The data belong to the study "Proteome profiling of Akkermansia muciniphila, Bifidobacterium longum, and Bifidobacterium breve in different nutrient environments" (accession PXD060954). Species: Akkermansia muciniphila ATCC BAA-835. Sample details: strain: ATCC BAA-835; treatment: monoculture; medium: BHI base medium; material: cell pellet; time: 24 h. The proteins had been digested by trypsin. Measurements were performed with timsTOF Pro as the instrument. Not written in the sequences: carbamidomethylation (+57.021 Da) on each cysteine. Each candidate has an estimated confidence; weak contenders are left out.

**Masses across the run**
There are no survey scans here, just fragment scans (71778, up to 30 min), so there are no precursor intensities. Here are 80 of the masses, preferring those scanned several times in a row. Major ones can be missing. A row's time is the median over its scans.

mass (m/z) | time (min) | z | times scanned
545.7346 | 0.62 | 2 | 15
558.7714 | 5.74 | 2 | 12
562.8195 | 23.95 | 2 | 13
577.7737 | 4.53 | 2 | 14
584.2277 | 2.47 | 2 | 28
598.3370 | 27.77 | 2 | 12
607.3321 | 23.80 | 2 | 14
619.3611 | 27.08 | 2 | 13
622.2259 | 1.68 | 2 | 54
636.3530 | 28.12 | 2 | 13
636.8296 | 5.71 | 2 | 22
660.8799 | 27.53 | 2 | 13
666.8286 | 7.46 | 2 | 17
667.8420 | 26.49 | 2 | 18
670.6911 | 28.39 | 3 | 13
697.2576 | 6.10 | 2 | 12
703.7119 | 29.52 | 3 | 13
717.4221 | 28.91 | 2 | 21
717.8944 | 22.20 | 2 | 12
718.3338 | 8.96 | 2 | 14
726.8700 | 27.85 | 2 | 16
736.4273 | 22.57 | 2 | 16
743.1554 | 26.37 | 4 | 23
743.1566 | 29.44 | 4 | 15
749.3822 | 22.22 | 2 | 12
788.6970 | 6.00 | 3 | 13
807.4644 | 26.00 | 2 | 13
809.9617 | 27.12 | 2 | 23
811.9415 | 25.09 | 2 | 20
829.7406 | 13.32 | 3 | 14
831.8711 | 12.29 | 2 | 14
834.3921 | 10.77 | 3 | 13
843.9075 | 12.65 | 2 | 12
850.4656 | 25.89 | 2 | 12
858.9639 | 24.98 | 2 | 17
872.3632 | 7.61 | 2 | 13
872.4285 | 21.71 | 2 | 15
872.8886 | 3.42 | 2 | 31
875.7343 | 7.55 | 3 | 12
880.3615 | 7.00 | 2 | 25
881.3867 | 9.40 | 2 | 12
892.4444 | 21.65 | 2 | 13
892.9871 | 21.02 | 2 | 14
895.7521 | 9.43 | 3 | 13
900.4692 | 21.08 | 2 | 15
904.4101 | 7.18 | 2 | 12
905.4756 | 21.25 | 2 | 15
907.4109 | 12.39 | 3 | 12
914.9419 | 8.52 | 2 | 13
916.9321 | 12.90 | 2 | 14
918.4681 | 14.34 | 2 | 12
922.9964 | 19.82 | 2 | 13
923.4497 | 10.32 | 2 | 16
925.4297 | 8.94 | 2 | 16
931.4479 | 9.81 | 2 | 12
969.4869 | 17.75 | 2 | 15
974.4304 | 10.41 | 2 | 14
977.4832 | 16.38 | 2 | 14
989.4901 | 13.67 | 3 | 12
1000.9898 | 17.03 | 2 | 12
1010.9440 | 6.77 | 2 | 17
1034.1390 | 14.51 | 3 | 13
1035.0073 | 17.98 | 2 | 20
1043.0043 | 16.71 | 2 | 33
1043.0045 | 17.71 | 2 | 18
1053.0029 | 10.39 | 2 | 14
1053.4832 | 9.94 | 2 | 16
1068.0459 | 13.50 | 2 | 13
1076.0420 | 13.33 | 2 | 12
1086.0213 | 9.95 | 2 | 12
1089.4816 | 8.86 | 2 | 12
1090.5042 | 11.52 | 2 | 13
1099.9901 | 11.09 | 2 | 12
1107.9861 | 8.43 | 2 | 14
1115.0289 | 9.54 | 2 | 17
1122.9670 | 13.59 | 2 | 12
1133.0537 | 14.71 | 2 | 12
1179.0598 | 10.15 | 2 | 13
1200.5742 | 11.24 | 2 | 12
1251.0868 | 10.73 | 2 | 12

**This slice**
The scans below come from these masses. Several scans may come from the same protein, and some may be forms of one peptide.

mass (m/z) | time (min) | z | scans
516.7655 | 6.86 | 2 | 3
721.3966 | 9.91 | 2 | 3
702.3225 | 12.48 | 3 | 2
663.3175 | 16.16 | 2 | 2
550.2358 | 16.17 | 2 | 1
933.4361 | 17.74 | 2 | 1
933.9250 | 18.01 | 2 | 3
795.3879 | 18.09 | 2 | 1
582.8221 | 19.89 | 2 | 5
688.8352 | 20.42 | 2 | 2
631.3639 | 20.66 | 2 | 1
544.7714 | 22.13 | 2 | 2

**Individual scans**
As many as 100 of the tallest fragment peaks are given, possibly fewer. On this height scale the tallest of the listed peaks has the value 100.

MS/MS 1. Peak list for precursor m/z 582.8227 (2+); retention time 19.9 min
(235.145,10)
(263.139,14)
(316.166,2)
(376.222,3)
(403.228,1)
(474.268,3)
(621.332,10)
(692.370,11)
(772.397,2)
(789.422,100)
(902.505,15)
Plausible peptides: {"VYIPAFAVER": "99%"}
Peak annotations:
- a2, 235.145
- b2, 263.139
- internal PAF, 316.166
- b3, 376.222
- y3, 403.228
- y4, 474.268
- y5, 621.332
- y6, 692.370
- y7-NH3, 772.397
- y7, 789.422
- y8, 902.505

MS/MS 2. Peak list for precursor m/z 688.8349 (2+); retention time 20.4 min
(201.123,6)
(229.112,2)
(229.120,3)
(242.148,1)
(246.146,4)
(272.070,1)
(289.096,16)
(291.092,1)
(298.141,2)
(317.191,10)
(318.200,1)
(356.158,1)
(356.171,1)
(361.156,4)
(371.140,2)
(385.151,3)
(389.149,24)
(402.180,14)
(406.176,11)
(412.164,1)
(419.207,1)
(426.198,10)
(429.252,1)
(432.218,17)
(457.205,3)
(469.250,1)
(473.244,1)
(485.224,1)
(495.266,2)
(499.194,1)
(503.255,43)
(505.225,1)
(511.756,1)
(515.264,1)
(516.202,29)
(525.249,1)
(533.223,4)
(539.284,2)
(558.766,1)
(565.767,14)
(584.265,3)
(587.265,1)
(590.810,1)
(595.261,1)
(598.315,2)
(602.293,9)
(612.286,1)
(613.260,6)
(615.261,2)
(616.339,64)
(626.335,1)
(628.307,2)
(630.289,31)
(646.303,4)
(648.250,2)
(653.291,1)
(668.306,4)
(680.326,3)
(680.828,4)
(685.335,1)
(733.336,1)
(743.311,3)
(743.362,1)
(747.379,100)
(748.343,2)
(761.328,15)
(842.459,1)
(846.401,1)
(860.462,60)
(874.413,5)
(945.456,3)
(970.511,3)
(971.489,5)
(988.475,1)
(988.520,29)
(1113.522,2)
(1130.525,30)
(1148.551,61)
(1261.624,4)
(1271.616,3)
Plausible peptides: {"DLCQLMLADAAR": "60%", "DLCQIMLADAAR": "35%"}
Mass alone cannot separate the I and L versions.
Peak annotations, assuming the first:
- a2, 201.123
- b2, 229.120
- internal QL, 242.148
- internal CQ, 289.096
- y3, 317.191
- a3, 361.156
- b3-H2O, 371.140
- b3, 389.149
- internal LCQ, 402.180
- internal LMLA, 429.252
- y4, 432.218
- b4-H2O, 499.194
- y5, 503.255
- internal LCQL, 515.264
- internal CQLM, 533.223
- a5, 602.293
- b5-NH3, 613.260
- y6, 616.339
- b5, 630.289
- p-NH3^2, 680.326
- p-NH3^2+i, 680.828
- a6, 733.336
- y7, 747.379
- b6, 761.328
- y8-H2O, 842.459
- y8, 860.462
- b7, 874.413
- b8, 945.456
- y9-H2O, 970.511
- y9-NH3, 971.489
- y9, 988.520
- y10, 1148.551
- y11, 1261.624

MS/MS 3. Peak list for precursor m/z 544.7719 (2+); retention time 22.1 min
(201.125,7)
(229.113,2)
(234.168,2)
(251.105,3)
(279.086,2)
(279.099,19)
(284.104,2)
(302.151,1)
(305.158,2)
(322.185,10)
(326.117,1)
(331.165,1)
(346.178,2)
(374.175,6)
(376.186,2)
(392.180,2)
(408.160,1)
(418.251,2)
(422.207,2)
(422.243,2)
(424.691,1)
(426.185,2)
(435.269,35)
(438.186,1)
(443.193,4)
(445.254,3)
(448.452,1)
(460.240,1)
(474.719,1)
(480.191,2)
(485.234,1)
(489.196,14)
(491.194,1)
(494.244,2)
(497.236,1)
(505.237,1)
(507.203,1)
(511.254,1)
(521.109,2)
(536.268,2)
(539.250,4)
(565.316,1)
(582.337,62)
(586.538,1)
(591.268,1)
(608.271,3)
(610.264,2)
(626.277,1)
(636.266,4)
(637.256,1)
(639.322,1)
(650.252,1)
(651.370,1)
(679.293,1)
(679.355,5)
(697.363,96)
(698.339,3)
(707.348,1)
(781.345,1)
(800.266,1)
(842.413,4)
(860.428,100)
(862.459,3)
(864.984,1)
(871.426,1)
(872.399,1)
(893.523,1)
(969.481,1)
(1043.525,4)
Plausible peptides: {"EVYDFLFR": "99%"}
Peak annotations:
- a2, 201.125
- internal YD, 279.099
- y2-NH3, 305.158
- y2, 322.185
- internal DFL, 376.186
- b3, 392.180
- y6-NH3^2, 422.207
- y3, 435.269
- b4-H2O, 489.196
- b4, 507.203
- internal YDFL, 539.250
- y4-NH3, 565.316
- y4, 582.337
- b5-H2O, 636.266
- y5-H2O, 679.355
- y5, 697.363
- y6-H2O, 842.413
- y6, 860.428

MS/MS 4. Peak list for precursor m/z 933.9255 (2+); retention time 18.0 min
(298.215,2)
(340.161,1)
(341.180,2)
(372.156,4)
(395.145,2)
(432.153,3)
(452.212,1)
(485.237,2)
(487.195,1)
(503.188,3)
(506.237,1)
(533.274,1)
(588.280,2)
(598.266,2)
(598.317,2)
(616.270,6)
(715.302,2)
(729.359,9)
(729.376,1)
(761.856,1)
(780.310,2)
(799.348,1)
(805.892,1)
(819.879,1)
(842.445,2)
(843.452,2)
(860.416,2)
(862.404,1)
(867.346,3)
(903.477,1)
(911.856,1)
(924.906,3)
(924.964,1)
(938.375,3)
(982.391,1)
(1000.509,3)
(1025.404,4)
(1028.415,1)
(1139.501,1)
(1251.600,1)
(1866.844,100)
Plausible peptides: {"MN(deam)GQAIIISASGMCEAGR": "80%"}
Peak annotations:
- b4, 432.153
- b5, 503.188
- a6, 588.280
- b6-H2O, 598.266
- b6, 616.270
- b7, 729.359
- y7, 780.310
- b8, 842.445
- y8, 867.346
- p-H2O^2, 924.906
- y9, 938.375
- b10, 1000.509
- y10, 1025.404
- y12, 1251.600
- p, 1866.844

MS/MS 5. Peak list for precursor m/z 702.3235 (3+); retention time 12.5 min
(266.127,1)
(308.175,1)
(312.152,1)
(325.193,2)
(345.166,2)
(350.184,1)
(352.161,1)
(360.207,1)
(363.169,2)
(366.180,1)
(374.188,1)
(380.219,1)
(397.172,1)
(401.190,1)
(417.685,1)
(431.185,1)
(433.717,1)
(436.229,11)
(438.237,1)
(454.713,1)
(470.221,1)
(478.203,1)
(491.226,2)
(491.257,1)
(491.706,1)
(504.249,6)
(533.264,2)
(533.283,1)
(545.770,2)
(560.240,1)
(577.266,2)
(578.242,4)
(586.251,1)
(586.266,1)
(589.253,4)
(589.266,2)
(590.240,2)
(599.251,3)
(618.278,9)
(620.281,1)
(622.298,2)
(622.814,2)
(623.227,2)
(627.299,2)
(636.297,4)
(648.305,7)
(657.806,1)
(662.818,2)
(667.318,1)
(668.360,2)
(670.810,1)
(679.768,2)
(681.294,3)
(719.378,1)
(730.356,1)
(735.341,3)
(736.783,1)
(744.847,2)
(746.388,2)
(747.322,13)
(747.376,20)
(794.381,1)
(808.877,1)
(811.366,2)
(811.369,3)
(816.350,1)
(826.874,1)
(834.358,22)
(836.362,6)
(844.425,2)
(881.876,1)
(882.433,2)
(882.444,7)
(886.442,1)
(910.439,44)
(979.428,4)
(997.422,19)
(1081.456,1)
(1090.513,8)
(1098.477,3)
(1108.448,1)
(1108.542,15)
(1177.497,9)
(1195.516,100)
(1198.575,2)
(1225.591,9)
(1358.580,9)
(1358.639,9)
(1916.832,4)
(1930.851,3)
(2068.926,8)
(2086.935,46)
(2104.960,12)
Plausible peptides: {"GIHQPDVYPTYSEQDAER": "99%"}
Peak annotations:
- b3, 308.175
- b7^2, 374.188
- y7^2, 417.685
- b4, 436.229
- internal HQPD, 478.203
- b9^2, 504.249
- b5, 533.283
- b10-H2O^2, 545.770
- internal PTYSE, 578.242
- y10-H2O^2, 589.266
- y5, 618.278
- b11-H2O^2, 627.299
- b11^2, 636.297
- b6, 648.305
- b12-H2O^2, 670.810
- a7, 719.378
- b7-NH3, 730.356
- b13-H2O^2, 735.341
- y6, 747.322
- b7, 747.376
- y7-H2O, 816.350
- y7, 834.358
- a8, 882.444
- b8, 910.439
- y8-H2O, 979.428
- y8, 997.422
- y9-NH3, 1081.456
- b10-H2O, 1090.513
- y9, 1098.477
- b10, 1108.542
- y10-H2O, 1177.497
- y10, 1195.516
- y11, 1358.580
- b12, 1358.639
- y16-H2O, 1916.832
- b17, 1930.851
- p, 2104.960

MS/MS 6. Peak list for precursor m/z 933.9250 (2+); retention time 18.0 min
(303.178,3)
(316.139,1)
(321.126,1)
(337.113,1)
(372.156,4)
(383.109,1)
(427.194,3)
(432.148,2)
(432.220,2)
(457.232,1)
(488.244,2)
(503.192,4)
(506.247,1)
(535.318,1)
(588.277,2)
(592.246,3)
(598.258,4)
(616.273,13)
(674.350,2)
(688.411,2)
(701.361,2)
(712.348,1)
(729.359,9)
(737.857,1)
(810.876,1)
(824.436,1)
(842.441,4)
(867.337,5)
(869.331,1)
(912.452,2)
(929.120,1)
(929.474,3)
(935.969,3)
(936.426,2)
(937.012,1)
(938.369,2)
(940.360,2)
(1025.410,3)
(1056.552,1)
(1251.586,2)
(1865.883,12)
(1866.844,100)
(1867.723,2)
Plausible peptides: {"MN(deam)GQAIIISASGMCEAGR": "90%"}
Peak annotations:
- y3, 303.178
- b4, 432.148
- y4, 432.220
- b5, 503.192
- a6, 588.277
- y5, 592.246
- b6-H2O, 598.258
- b6, 616.273
- a7, 701.361
- b7, 729.359
- b8-H2O, 824.436
- b8, 842.441
- y8, 867.337
- b9-NH3, 912.452
- b9, 929.474
- y9, 938.369
- y10, 1025.410
- y12, 1251.586
- p, 1866.844

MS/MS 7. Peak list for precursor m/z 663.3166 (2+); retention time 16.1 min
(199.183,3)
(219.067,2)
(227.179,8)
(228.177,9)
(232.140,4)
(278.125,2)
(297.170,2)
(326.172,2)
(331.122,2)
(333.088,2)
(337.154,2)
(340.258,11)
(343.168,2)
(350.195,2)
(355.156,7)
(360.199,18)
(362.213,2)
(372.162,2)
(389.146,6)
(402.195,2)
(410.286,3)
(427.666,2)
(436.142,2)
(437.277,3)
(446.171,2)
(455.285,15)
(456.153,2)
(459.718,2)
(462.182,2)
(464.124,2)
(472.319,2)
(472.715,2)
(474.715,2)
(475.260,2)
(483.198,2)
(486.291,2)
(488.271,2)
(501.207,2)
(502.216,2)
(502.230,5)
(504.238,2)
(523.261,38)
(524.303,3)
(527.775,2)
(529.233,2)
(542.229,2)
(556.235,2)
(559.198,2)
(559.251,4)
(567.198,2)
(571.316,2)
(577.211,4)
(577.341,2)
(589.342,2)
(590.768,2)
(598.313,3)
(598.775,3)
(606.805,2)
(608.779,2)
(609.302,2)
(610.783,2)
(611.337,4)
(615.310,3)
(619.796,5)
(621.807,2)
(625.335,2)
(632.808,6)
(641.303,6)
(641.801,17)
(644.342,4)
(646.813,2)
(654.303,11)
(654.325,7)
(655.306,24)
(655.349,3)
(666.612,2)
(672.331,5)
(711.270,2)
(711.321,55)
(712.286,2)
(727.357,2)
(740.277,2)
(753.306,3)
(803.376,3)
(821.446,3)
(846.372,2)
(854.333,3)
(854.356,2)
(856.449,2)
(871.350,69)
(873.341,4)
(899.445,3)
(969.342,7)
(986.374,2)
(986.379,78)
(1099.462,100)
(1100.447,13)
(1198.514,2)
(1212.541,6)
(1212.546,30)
Plausible peptides: {"ILLDCGMYQGR": "99%"}
Peak annotations:
- y2, 232.140
- internal DCG, 333.088
- b3, 340.258
- y3-NH3, 343.168
- y3, 360.199
- internal LDC, 389.146
- y7-NH3^2, 427.666
- b4-H2O, 437.277
- internal LDCG, 446.171
- b4, 455.285
- internal DCGM, 464.124
- internal LLDC, 502.230
- y4, 523.261
- b5, 615.310
- a6, 644.342
- y5, 654.303
- b6, 672.331
- y6, 711.321
- b7, 803.376
- y7-NH3, 854.333
- y7, 871.350
- y8-NH3, 969.342
- y8, 986.379
- y9, 1099.462
- y10, 1212.546

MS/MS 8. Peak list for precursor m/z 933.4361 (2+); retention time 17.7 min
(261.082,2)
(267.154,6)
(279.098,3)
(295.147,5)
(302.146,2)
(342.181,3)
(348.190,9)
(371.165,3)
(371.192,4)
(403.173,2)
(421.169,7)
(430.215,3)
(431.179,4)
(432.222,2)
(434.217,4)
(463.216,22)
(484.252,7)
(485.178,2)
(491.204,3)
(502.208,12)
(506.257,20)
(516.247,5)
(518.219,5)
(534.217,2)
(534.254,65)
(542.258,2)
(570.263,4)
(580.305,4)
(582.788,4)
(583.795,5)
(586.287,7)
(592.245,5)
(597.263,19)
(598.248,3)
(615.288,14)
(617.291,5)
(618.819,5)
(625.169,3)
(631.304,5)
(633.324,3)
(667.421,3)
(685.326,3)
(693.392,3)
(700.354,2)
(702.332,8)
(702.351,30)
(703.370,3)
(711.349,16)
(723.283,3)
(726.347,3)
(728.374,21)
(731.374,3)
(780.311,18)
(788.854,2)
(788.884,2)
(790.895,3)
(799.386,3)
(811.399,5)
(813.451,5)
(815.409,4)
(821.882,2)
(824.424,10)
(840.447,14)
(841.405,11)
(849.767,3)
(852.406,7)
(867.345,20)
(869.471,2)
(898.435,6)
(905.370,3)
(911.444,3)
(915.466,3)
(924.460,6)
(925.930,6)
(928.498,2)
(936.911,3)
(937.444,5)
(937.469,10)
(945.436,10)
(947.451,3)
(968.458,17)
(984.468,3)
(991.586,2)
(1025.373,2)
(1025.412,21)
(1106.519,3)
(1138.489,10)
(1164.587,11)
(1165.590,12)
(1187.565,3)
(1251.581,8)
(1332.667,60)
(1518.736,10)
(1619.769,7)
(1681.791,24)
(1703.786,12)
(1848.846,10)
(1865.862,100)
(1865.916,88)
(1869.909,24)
Against scan 6, this peptide measures about 0.98 Da lighter. The peaks in common include that scan's y4, y5, y8, y10 and y12. Moved by the same mass: scan 6's b4 to 431.179, b5 to 502.208, b6 to 615.288, b7 to 728.374, b9 to 928.498.
Plausible peptides: {"MNGQAIIISASGMCEAGR": "99%"}
Peak annotations:
- a4, 403.173
- b4, 431.179
- y4, 432.222
- b5-NH3, 485.178
- b5, 502.208
- y5, 592.245
- b6, 615.288
- y12-H2O^2, 617.291
- b7-NH3, 711.349
- y6, 723.283
- b7, 728.374
- y7, 780.311
- b8-NH3, 824.424
- y8, 867.345
- b9, 928.498
- y10, 1025.412
- y11, 1138.489
- y12, 1251.581
- p, 1865.862

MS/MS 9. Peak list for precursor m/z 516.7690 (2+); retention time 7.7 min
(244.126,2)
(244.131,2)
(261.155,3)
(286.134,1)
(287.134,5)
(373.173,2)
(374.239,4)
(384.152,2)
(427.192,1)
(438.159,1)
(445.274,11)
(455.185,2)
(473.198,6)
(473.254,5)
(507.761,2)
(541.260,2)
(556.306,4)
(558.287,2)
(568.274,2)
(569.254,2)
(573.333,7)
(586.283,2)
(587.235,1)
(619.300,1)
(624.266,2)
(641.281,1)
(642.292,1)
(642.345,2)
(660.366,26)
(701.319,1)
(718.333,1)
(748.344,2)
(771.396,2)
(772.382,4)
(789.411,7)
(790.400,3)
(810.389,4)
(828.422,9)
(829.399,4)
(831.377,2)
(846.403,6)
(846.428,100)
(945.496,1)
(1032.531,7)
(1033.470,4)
Plausible peptides: {"SVGESQALNK": "99%"}
Peak annotations:
- b3, 244.131
- y2, 261.155
- internal SQA, 287.134
- b4, 373.173
- y3, 374.239
- y4, 445.274
- y9^2, 473.254
- p-H2O^2, 507.761
- y5-NH3, 556.306
- y5, 573.333
- b7-H2O, 641.281
- y6, 660.366
- y7-H2O, 771.396
- b8, 772.382
- y7, 789.411
- y8-H2O, 828.422
- y8-NH3, 829.399
- y8, 846.428
- y9, 945.496
- p, 1032.531

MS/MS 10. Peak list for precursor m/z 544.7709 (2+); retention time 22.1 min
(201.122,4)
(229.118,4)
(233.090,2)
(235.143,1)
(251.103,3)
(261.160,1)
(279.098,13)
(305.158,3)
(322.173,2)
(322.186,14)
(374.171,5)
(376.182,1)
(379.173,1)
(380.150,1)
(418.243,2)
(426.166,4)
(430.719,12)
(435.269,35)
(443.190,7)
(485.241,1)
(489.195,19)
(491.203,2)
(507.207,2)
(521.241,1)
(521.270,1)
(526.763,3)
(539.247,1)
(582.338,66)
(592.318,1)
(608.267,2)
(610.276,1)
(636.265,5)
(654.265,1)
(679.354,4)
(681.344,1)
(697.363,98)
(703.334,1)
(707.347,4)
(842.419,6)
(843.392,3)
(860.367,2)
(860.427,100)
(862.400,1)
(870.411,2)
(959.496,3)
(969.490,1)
The same precursor as scan 3 and at about the same time. The peaks in common include scan 3's b4, y2, y3, y4, y5 and y6.
Plausible peptides: {"EVYDFLFR": "99%"}
Peak annotations:
- a2, 201.122
- b2, 229.118
- internal YD-CO, 251.103
- internal FL, 261.160
- internal YD, 279.098
- y2-NH3, 305.158
- y2, 322.186
- b3-H2O, 374.171
- y3-NH3, 418.243
- internal YDF, 426.166
- y6^2, 430.719
- y3, 435.269
- b4-H2O, 489.195
- b4, 507.207
- internal YDFL, 539.247
- y4, 582.338
- b5-H2O, 636.265
- y5-H2O, 679.354
- y5, 697.363
- y6-H2O, 842.419
- y6, 860.427
- y7, 959.496

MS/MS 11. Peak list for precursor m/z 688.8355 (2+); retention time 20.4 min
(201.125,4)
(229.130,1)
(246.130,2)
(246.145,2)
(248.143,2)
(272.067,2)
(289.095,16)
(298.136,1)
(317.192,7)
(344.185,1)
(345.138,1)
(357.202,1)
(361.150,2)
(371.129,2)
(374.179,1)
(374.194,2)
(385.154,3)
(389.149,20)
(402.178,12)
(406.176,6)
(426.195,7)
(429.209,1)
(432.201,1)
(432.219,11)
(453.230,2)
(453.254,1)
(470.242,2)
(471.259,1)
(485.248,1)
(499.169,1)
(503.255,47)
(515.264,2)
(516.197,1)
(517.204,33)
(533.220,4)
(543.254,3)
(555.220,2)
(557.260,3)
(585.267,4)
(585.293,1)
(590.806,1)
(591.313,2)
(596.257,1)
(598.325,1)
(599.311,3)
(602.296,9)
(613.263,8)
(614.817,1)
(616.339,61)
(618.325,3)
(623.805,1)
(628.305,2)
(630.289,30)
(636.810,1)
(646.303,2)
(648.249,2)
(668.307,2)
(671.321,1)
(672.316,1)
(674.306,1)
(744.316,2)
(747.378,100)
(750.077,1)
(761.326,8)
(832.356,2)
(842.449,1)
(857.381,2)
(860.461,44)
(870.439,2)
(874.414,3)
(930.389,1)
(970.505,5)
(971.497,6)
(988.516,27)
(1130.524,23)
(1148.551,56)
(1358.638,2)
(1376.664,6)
Plausible peptides: {"DLCQLMLADAAR": "60%", "DLCQIMLADAAR": "35%"}
Mass alone cannot separate the I and L versions.
Peak annotations, assuming the first:
- a2, 201.125
- y2-NH3, 229.130
- internal CQ, 289.095
- y3, 317.192
- a3, 361.150
- y7^2, 374.194
- b3, 389.149
- internal LCQ, 402.178
- y4, 432.219
- y5-H2O, 485.248
- y5, 503.255
- internal LCQL, 515.264
- b4, 517.204
- internal CQLM, 533.220
- y6-H2O, 598.325
- y6-NH3, 599.311
- a5, 602.296
- b5-NH3, 613.263
- y6, 616.339
- b5, 630.289
- y7, 747.378
- b6, 761.326
- y8-H2O, 842.449
- b7-NH3, 857.381
- y8, 860.461
- b7, 874.414
- y9-H2O, 970.505
- y9-NH3, 971.497
- y9, 988.516
- y10, 1148.551
- p, 1376.664

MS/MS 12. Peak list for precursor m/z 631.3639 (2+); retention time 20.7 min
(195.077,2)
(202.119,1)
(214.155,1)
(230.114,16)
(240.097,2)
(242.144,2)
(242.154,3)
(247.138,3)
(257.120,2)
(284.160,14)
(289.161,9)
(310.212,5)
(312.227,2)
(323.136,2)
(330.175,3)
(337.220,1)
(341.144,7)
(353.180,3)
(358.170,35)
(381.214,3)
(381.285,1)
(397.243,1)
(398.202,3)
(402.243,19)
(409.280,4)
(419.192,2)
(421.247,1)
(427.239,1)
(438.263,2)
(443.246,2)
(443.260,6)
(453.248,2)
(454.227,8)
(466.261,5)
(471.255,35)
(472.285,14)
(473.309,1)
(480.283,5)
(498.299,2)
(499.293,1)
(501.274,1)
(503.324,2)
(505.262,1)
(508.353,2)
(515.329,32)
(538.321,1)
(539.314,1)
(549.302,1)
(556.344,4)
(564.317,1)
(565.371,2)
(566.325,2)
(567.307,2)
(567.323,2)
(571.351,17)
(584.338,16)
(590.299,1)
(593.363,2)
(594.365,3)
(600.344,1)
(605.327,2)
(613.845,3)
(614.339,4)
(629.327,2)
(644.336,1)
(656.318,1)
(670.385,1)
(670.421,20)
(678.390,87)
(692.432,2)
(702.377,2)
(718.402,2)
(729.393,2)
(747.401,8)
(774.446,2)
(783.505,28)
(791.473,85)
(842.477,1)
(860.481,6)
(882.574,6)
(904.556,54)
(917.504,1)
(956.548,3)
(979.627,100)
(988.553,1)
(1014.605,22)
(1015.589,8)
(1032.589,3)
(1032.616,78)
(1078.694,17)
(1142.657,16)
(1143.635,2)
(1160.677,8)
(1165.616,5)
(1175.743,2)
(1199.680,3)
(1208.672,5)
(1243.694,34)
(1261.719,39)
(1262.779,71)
Plausible peptides: {"TQQLLYLLNR": "99%"}
Peak annotations:
- a2, 202.119
- b2, 230.114
- y2, 289.161
- a3, 330.175
- b3-NH3, 341.144
- b3, 358.170
- y3, 402.243
- a4, 443.260
- b4-H2O, 453.248
- b4-NH3, 454.227
- b4, 471.255
- y4-NH3, 498.299
- internal LLYL, 503.324
- y4, 515.329
- a5, 556.344
- b5-H2O, 566.325
- b5-NH3, 567.307
- b5, 584.338
- y5, 678.390
- b6-H2O, 729.393
- b6, 747.401
- y6-NH3, 774.446
- y6, 791.473
- b7-H2O, 842.477
- b7, 860.481
- y7, 904.556
- b8-NH3, 956.548
- y8-NH3, 1015.589
- y8, 1032.616
- y9, 1160.677
- p, 1261.719
Likely co-fragmented peptide: SPVPVLVVPVTR (2+, m/z 631.89): b3 284.160, b4 381.214, y4 472.285, b5 480.283, y5 571.351, b6 593.363, y6 670.421, b7 692.432, y7 783.505, y8 882.574, y9 979.627, y10 1078.694, y11 1175.743

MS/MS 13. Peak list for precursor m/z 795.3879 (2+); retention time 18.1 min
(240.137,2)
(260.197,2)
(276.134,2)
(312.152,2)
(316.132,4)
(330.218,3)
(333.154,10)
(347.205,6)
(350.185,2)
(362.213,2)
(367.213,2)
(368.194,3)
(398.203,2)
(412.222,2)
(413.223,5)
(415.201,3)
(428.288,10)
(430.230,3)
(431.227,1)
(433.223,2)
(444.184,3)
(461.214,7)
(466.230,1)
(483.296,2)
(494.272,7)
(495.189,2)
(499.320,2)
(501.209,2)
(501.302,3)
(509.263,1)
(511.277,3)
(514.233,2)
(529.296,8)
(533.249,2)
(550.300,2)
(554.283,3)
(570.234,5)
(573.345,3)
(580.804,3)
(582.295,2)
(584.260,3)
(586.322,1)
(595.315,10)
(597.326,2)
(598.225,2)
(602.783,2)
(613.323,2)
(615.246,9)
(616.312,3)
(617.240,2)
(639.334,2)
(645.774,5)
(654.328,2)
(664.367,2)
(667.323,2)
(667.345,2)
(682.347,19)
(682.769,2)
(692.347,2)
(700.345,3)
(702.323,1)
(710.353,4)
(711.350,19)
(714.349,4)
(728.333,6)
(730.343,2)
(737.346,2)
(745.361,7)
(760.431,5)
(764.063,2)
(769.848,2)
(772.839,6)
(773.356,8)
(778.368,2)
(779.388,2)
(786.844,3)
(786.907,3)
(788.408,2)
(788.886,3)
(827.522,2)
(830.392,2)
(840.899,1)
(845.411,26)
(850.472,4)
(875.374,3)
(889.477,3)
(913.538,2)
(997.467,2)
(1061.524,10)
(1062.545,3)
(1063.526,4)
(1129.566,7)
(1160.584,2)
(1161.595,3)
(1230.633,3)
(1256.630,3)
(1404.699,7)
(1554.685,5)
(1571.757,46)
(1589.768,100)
Plausible peptides: {"QGFQGNIYSTFATR": "99%"}
Peak annotations:
- b3-NH3, 316.132
- b3, 333.154
- y3, 347.205
- b4-NH3, 444.184
- b4, 461.214
- y4, 494.272
- b5-NH3, 501.209
- y5, 595.315
- b6-NH3, 615.246
- y6, 682.347
- b7-NH3, 728.333
- b7, 745.361
- y7, 845.411
- y10, 1129.566
- y12, 1404.699
- p, 1589.768
Likely co-fragmented peptide: GLSTAVGDEGGFAPALK (2+, m/z 795.41): y2 260.197, y4 428.288, b5 430.230, y5 499.320, b6 529.296, b7 586.322, y8 760.431, b9 830.392, y9 889.477, y11 1061.524

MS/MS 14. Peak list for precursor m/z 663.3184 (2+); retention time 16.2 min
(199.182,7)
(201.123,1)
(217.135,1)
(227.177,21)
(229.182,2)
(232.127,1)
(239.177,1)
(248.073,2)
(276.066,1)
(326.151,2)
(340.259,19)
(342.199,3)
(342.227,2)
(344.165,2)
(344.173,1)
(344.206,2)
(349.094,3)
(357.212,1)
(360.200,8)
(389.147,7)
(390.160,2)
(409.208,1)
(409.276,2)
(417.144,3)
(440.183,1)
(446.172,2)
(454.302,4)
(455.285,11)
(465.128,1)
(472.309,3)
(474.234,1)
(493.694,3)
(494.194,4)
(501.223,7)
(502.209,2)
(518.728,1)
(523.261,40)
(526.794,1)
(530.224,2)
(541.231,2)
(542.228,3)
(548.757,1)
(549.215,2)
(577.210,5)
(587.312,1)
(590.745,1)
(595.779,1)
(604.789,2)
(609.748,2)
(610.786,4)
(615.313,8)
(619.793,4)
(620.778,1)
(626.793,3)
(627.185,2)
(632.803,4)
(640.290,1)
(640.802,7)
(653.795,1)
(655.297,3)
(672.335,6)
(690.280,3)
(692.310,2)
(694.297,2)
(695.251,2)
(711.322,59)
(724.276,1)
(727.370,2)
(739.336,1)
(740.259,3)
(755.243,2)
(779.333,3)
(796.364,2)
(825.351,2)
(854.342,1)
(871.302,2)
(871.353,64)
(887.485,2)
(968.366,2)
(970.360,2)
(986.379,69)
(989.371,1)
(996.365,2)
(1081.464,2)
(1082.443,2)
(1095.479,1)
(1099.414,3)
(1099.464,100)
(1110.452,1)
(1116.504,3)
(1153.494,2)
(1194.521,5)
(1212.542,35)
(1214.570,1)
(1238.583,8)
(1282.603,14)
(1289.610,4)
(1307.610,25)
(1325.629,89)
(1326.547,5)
Same precursor as scan 7 and at about the same time. The peaks in common include scan 7's b6, y3, y4, y6, y7, y8, y9 and y10.
Plausible peptides: {"ILLDCGMYQGR": "99%"}
Peak annotations:
- a2, 199.182
- b2, 227.177
- internal DC, 276.066
- b3, 340.259
- internal LLD, 342.199
- y3, 360.200
- internal LDC, 389.147
- internal LDCG, 446.172
- b4, 455.285
- y8^2, 493.694
- y4, 523.261
- y9-H2O^2, 541.231
- b5, 615.313
- b6, 672.335
- y6-NH3, 694.297
- y6, 711.322
- y7, 871.353
- y8-H2O, 968.366
- y8, 986.379
- y9-NH3, 1082.443
- y9, 1099.464
- y10, 1212.542
- p, 1325.629

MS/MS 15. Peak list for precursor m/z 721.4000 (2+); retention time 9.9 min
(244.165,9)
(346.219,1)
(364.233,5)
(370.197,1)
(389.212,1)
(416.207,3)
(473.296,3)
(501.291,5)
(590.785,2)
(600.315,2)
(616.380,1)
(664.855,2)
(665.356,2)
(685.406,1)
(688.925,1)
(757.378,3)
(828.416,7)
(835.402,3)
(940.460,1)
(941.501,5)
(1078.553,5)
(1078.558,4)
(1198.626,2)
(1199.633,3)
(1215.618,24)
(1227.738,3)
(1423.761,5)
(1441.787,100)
Plausible peptides: {"ILHHLANNIGDPK": "99%"}
Peak annotations:
- y2, 244.165
- b3-H2O, 346.219
- b3, 364.233
- y4, 416.207
- a4, 473.296
- b4, 501.291
- y12^2, 664.855
- y12^2+i, 665.356
- b6, 685.406
- y7, 757.378
- y8, 828.416
- y9, 941.501
- y10, 1078.558
- b11, 1198.626
- b11+i, 1199.633
- y11, 1215.618
- p, 1441.787

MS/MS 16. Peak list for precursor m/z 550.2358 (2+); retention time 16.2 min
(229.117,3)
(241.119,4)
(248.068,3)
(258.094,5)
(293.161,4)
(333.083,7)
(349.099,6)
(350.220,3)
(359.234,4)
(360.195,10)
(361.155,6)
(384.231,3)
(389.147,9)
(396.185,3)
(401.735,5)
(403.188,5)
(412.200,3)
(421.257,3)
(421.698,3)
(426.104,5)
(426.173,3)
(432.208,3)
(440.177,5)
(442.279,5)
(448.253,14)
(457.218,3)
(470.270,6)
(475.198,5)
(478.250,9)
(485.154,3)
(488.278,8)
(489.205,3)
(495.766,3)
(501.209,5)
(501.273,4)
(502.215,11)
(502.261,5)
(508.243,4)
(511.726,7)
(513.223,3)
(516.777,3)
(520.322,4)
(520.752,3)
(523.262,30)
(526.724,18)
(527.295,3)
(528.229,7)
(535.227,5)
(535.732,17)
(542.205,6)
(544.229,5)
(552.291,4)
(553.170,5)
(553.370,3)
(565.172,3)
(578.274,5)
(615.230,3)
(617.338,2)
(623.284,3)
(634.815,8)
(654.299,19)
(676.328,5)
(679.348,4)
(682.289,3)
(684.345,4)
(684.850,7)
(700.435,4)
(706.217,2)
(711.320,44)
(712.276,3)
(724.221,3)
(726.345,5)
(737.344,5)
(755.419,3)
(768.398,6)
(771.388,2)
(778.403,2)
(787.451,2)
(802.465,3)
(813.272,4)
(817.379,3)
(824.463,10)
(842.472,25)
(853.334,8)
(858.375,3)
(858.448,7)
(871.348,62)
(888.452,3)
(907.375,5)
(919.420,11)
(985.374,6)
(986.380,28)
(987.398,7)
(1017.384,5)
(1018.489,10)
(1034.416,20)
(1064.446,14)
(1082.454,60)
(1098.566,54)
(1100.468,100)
Against scan 7, this peptide measures about 226.16 Da lighter. The peaks in common include scan 7's y3, y4, y5, y6, y7 and y8. Moved by the same mass: scan 7's b4 to 229.117 (b2 here), b5 to 389.147 (b3 here).
Plausible peptides: {"LDCGMYQGR": "99%"}
Peak annotations:
- b2, 229.117
- internal DCG, 333.083
- internal CGM, 349.099
- y3, 360.195
- a3, 361.155
- b3, 389.147
- y4, 523.262
- y5, 654.299
- y6, 711.320
- y7, 871.348
- y8, 986.380

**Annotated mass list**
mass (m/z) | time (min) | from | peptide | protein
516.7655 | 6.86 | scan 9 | SVGESQALNK | Beta-lactamase domain protein (B2UMD2)
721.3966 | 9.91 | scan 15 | ILHHLANNIGDPK | Beta-lactamase domain protein (B2UMD2)
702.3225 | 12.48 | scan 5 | GIHQPDVYPTYSEQDAER | Beta-lactamase domain protein (B2UMD2)
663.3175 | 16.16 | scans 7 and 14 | ILLDCGMYQGR | Beta-lactamase domain protein (B2UMD2)
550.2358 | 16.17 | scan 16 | LDCGMYQGR | Beta-lactamase domain protein (B2UMD2)
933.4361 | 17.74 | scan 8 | MNGQAIIISASGMCEAGR | Beta-lactamase domain protein (B2UMD2)
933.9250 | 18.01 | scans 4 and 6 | MN(deam)GQAIIISASGMCEAGR | Beta-lactamase domain protein (B2UMD2)
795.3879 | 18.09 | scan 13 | QGFQGNIYSTFATR | Beta-lactamase domain protein (B2UMD2)
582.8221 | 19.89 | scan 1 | VYIPAFAVER | Beta-lactamase domain protein (B2UMD2)
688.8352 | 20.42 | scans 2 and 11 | DLCQLMLADAAR (I or L uncertain) | Beta-lactamase domain protein (B2UMD2)
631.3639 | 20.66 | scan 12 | TQQLLYLLNR | Beta-lactamase domain protein (B2UMD2)
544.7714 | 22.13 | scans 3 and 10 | EVYDFLFR | Beta-lactamase domain protein (B2UMD2)

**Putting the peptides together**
- Scans 1, 2, 3, 5, 6, 7, 8, 9, 10, 11, 12, 13, 14, 15 and 16: 11 peptides of Beta-lactamase domain protein (Amuc_0238, B2UMD2). These scans cover residues 26-36, 77-102, 119-136, 248-267, 303-310 and 325-365 of its 468 residues. Scan 4 may belong here too.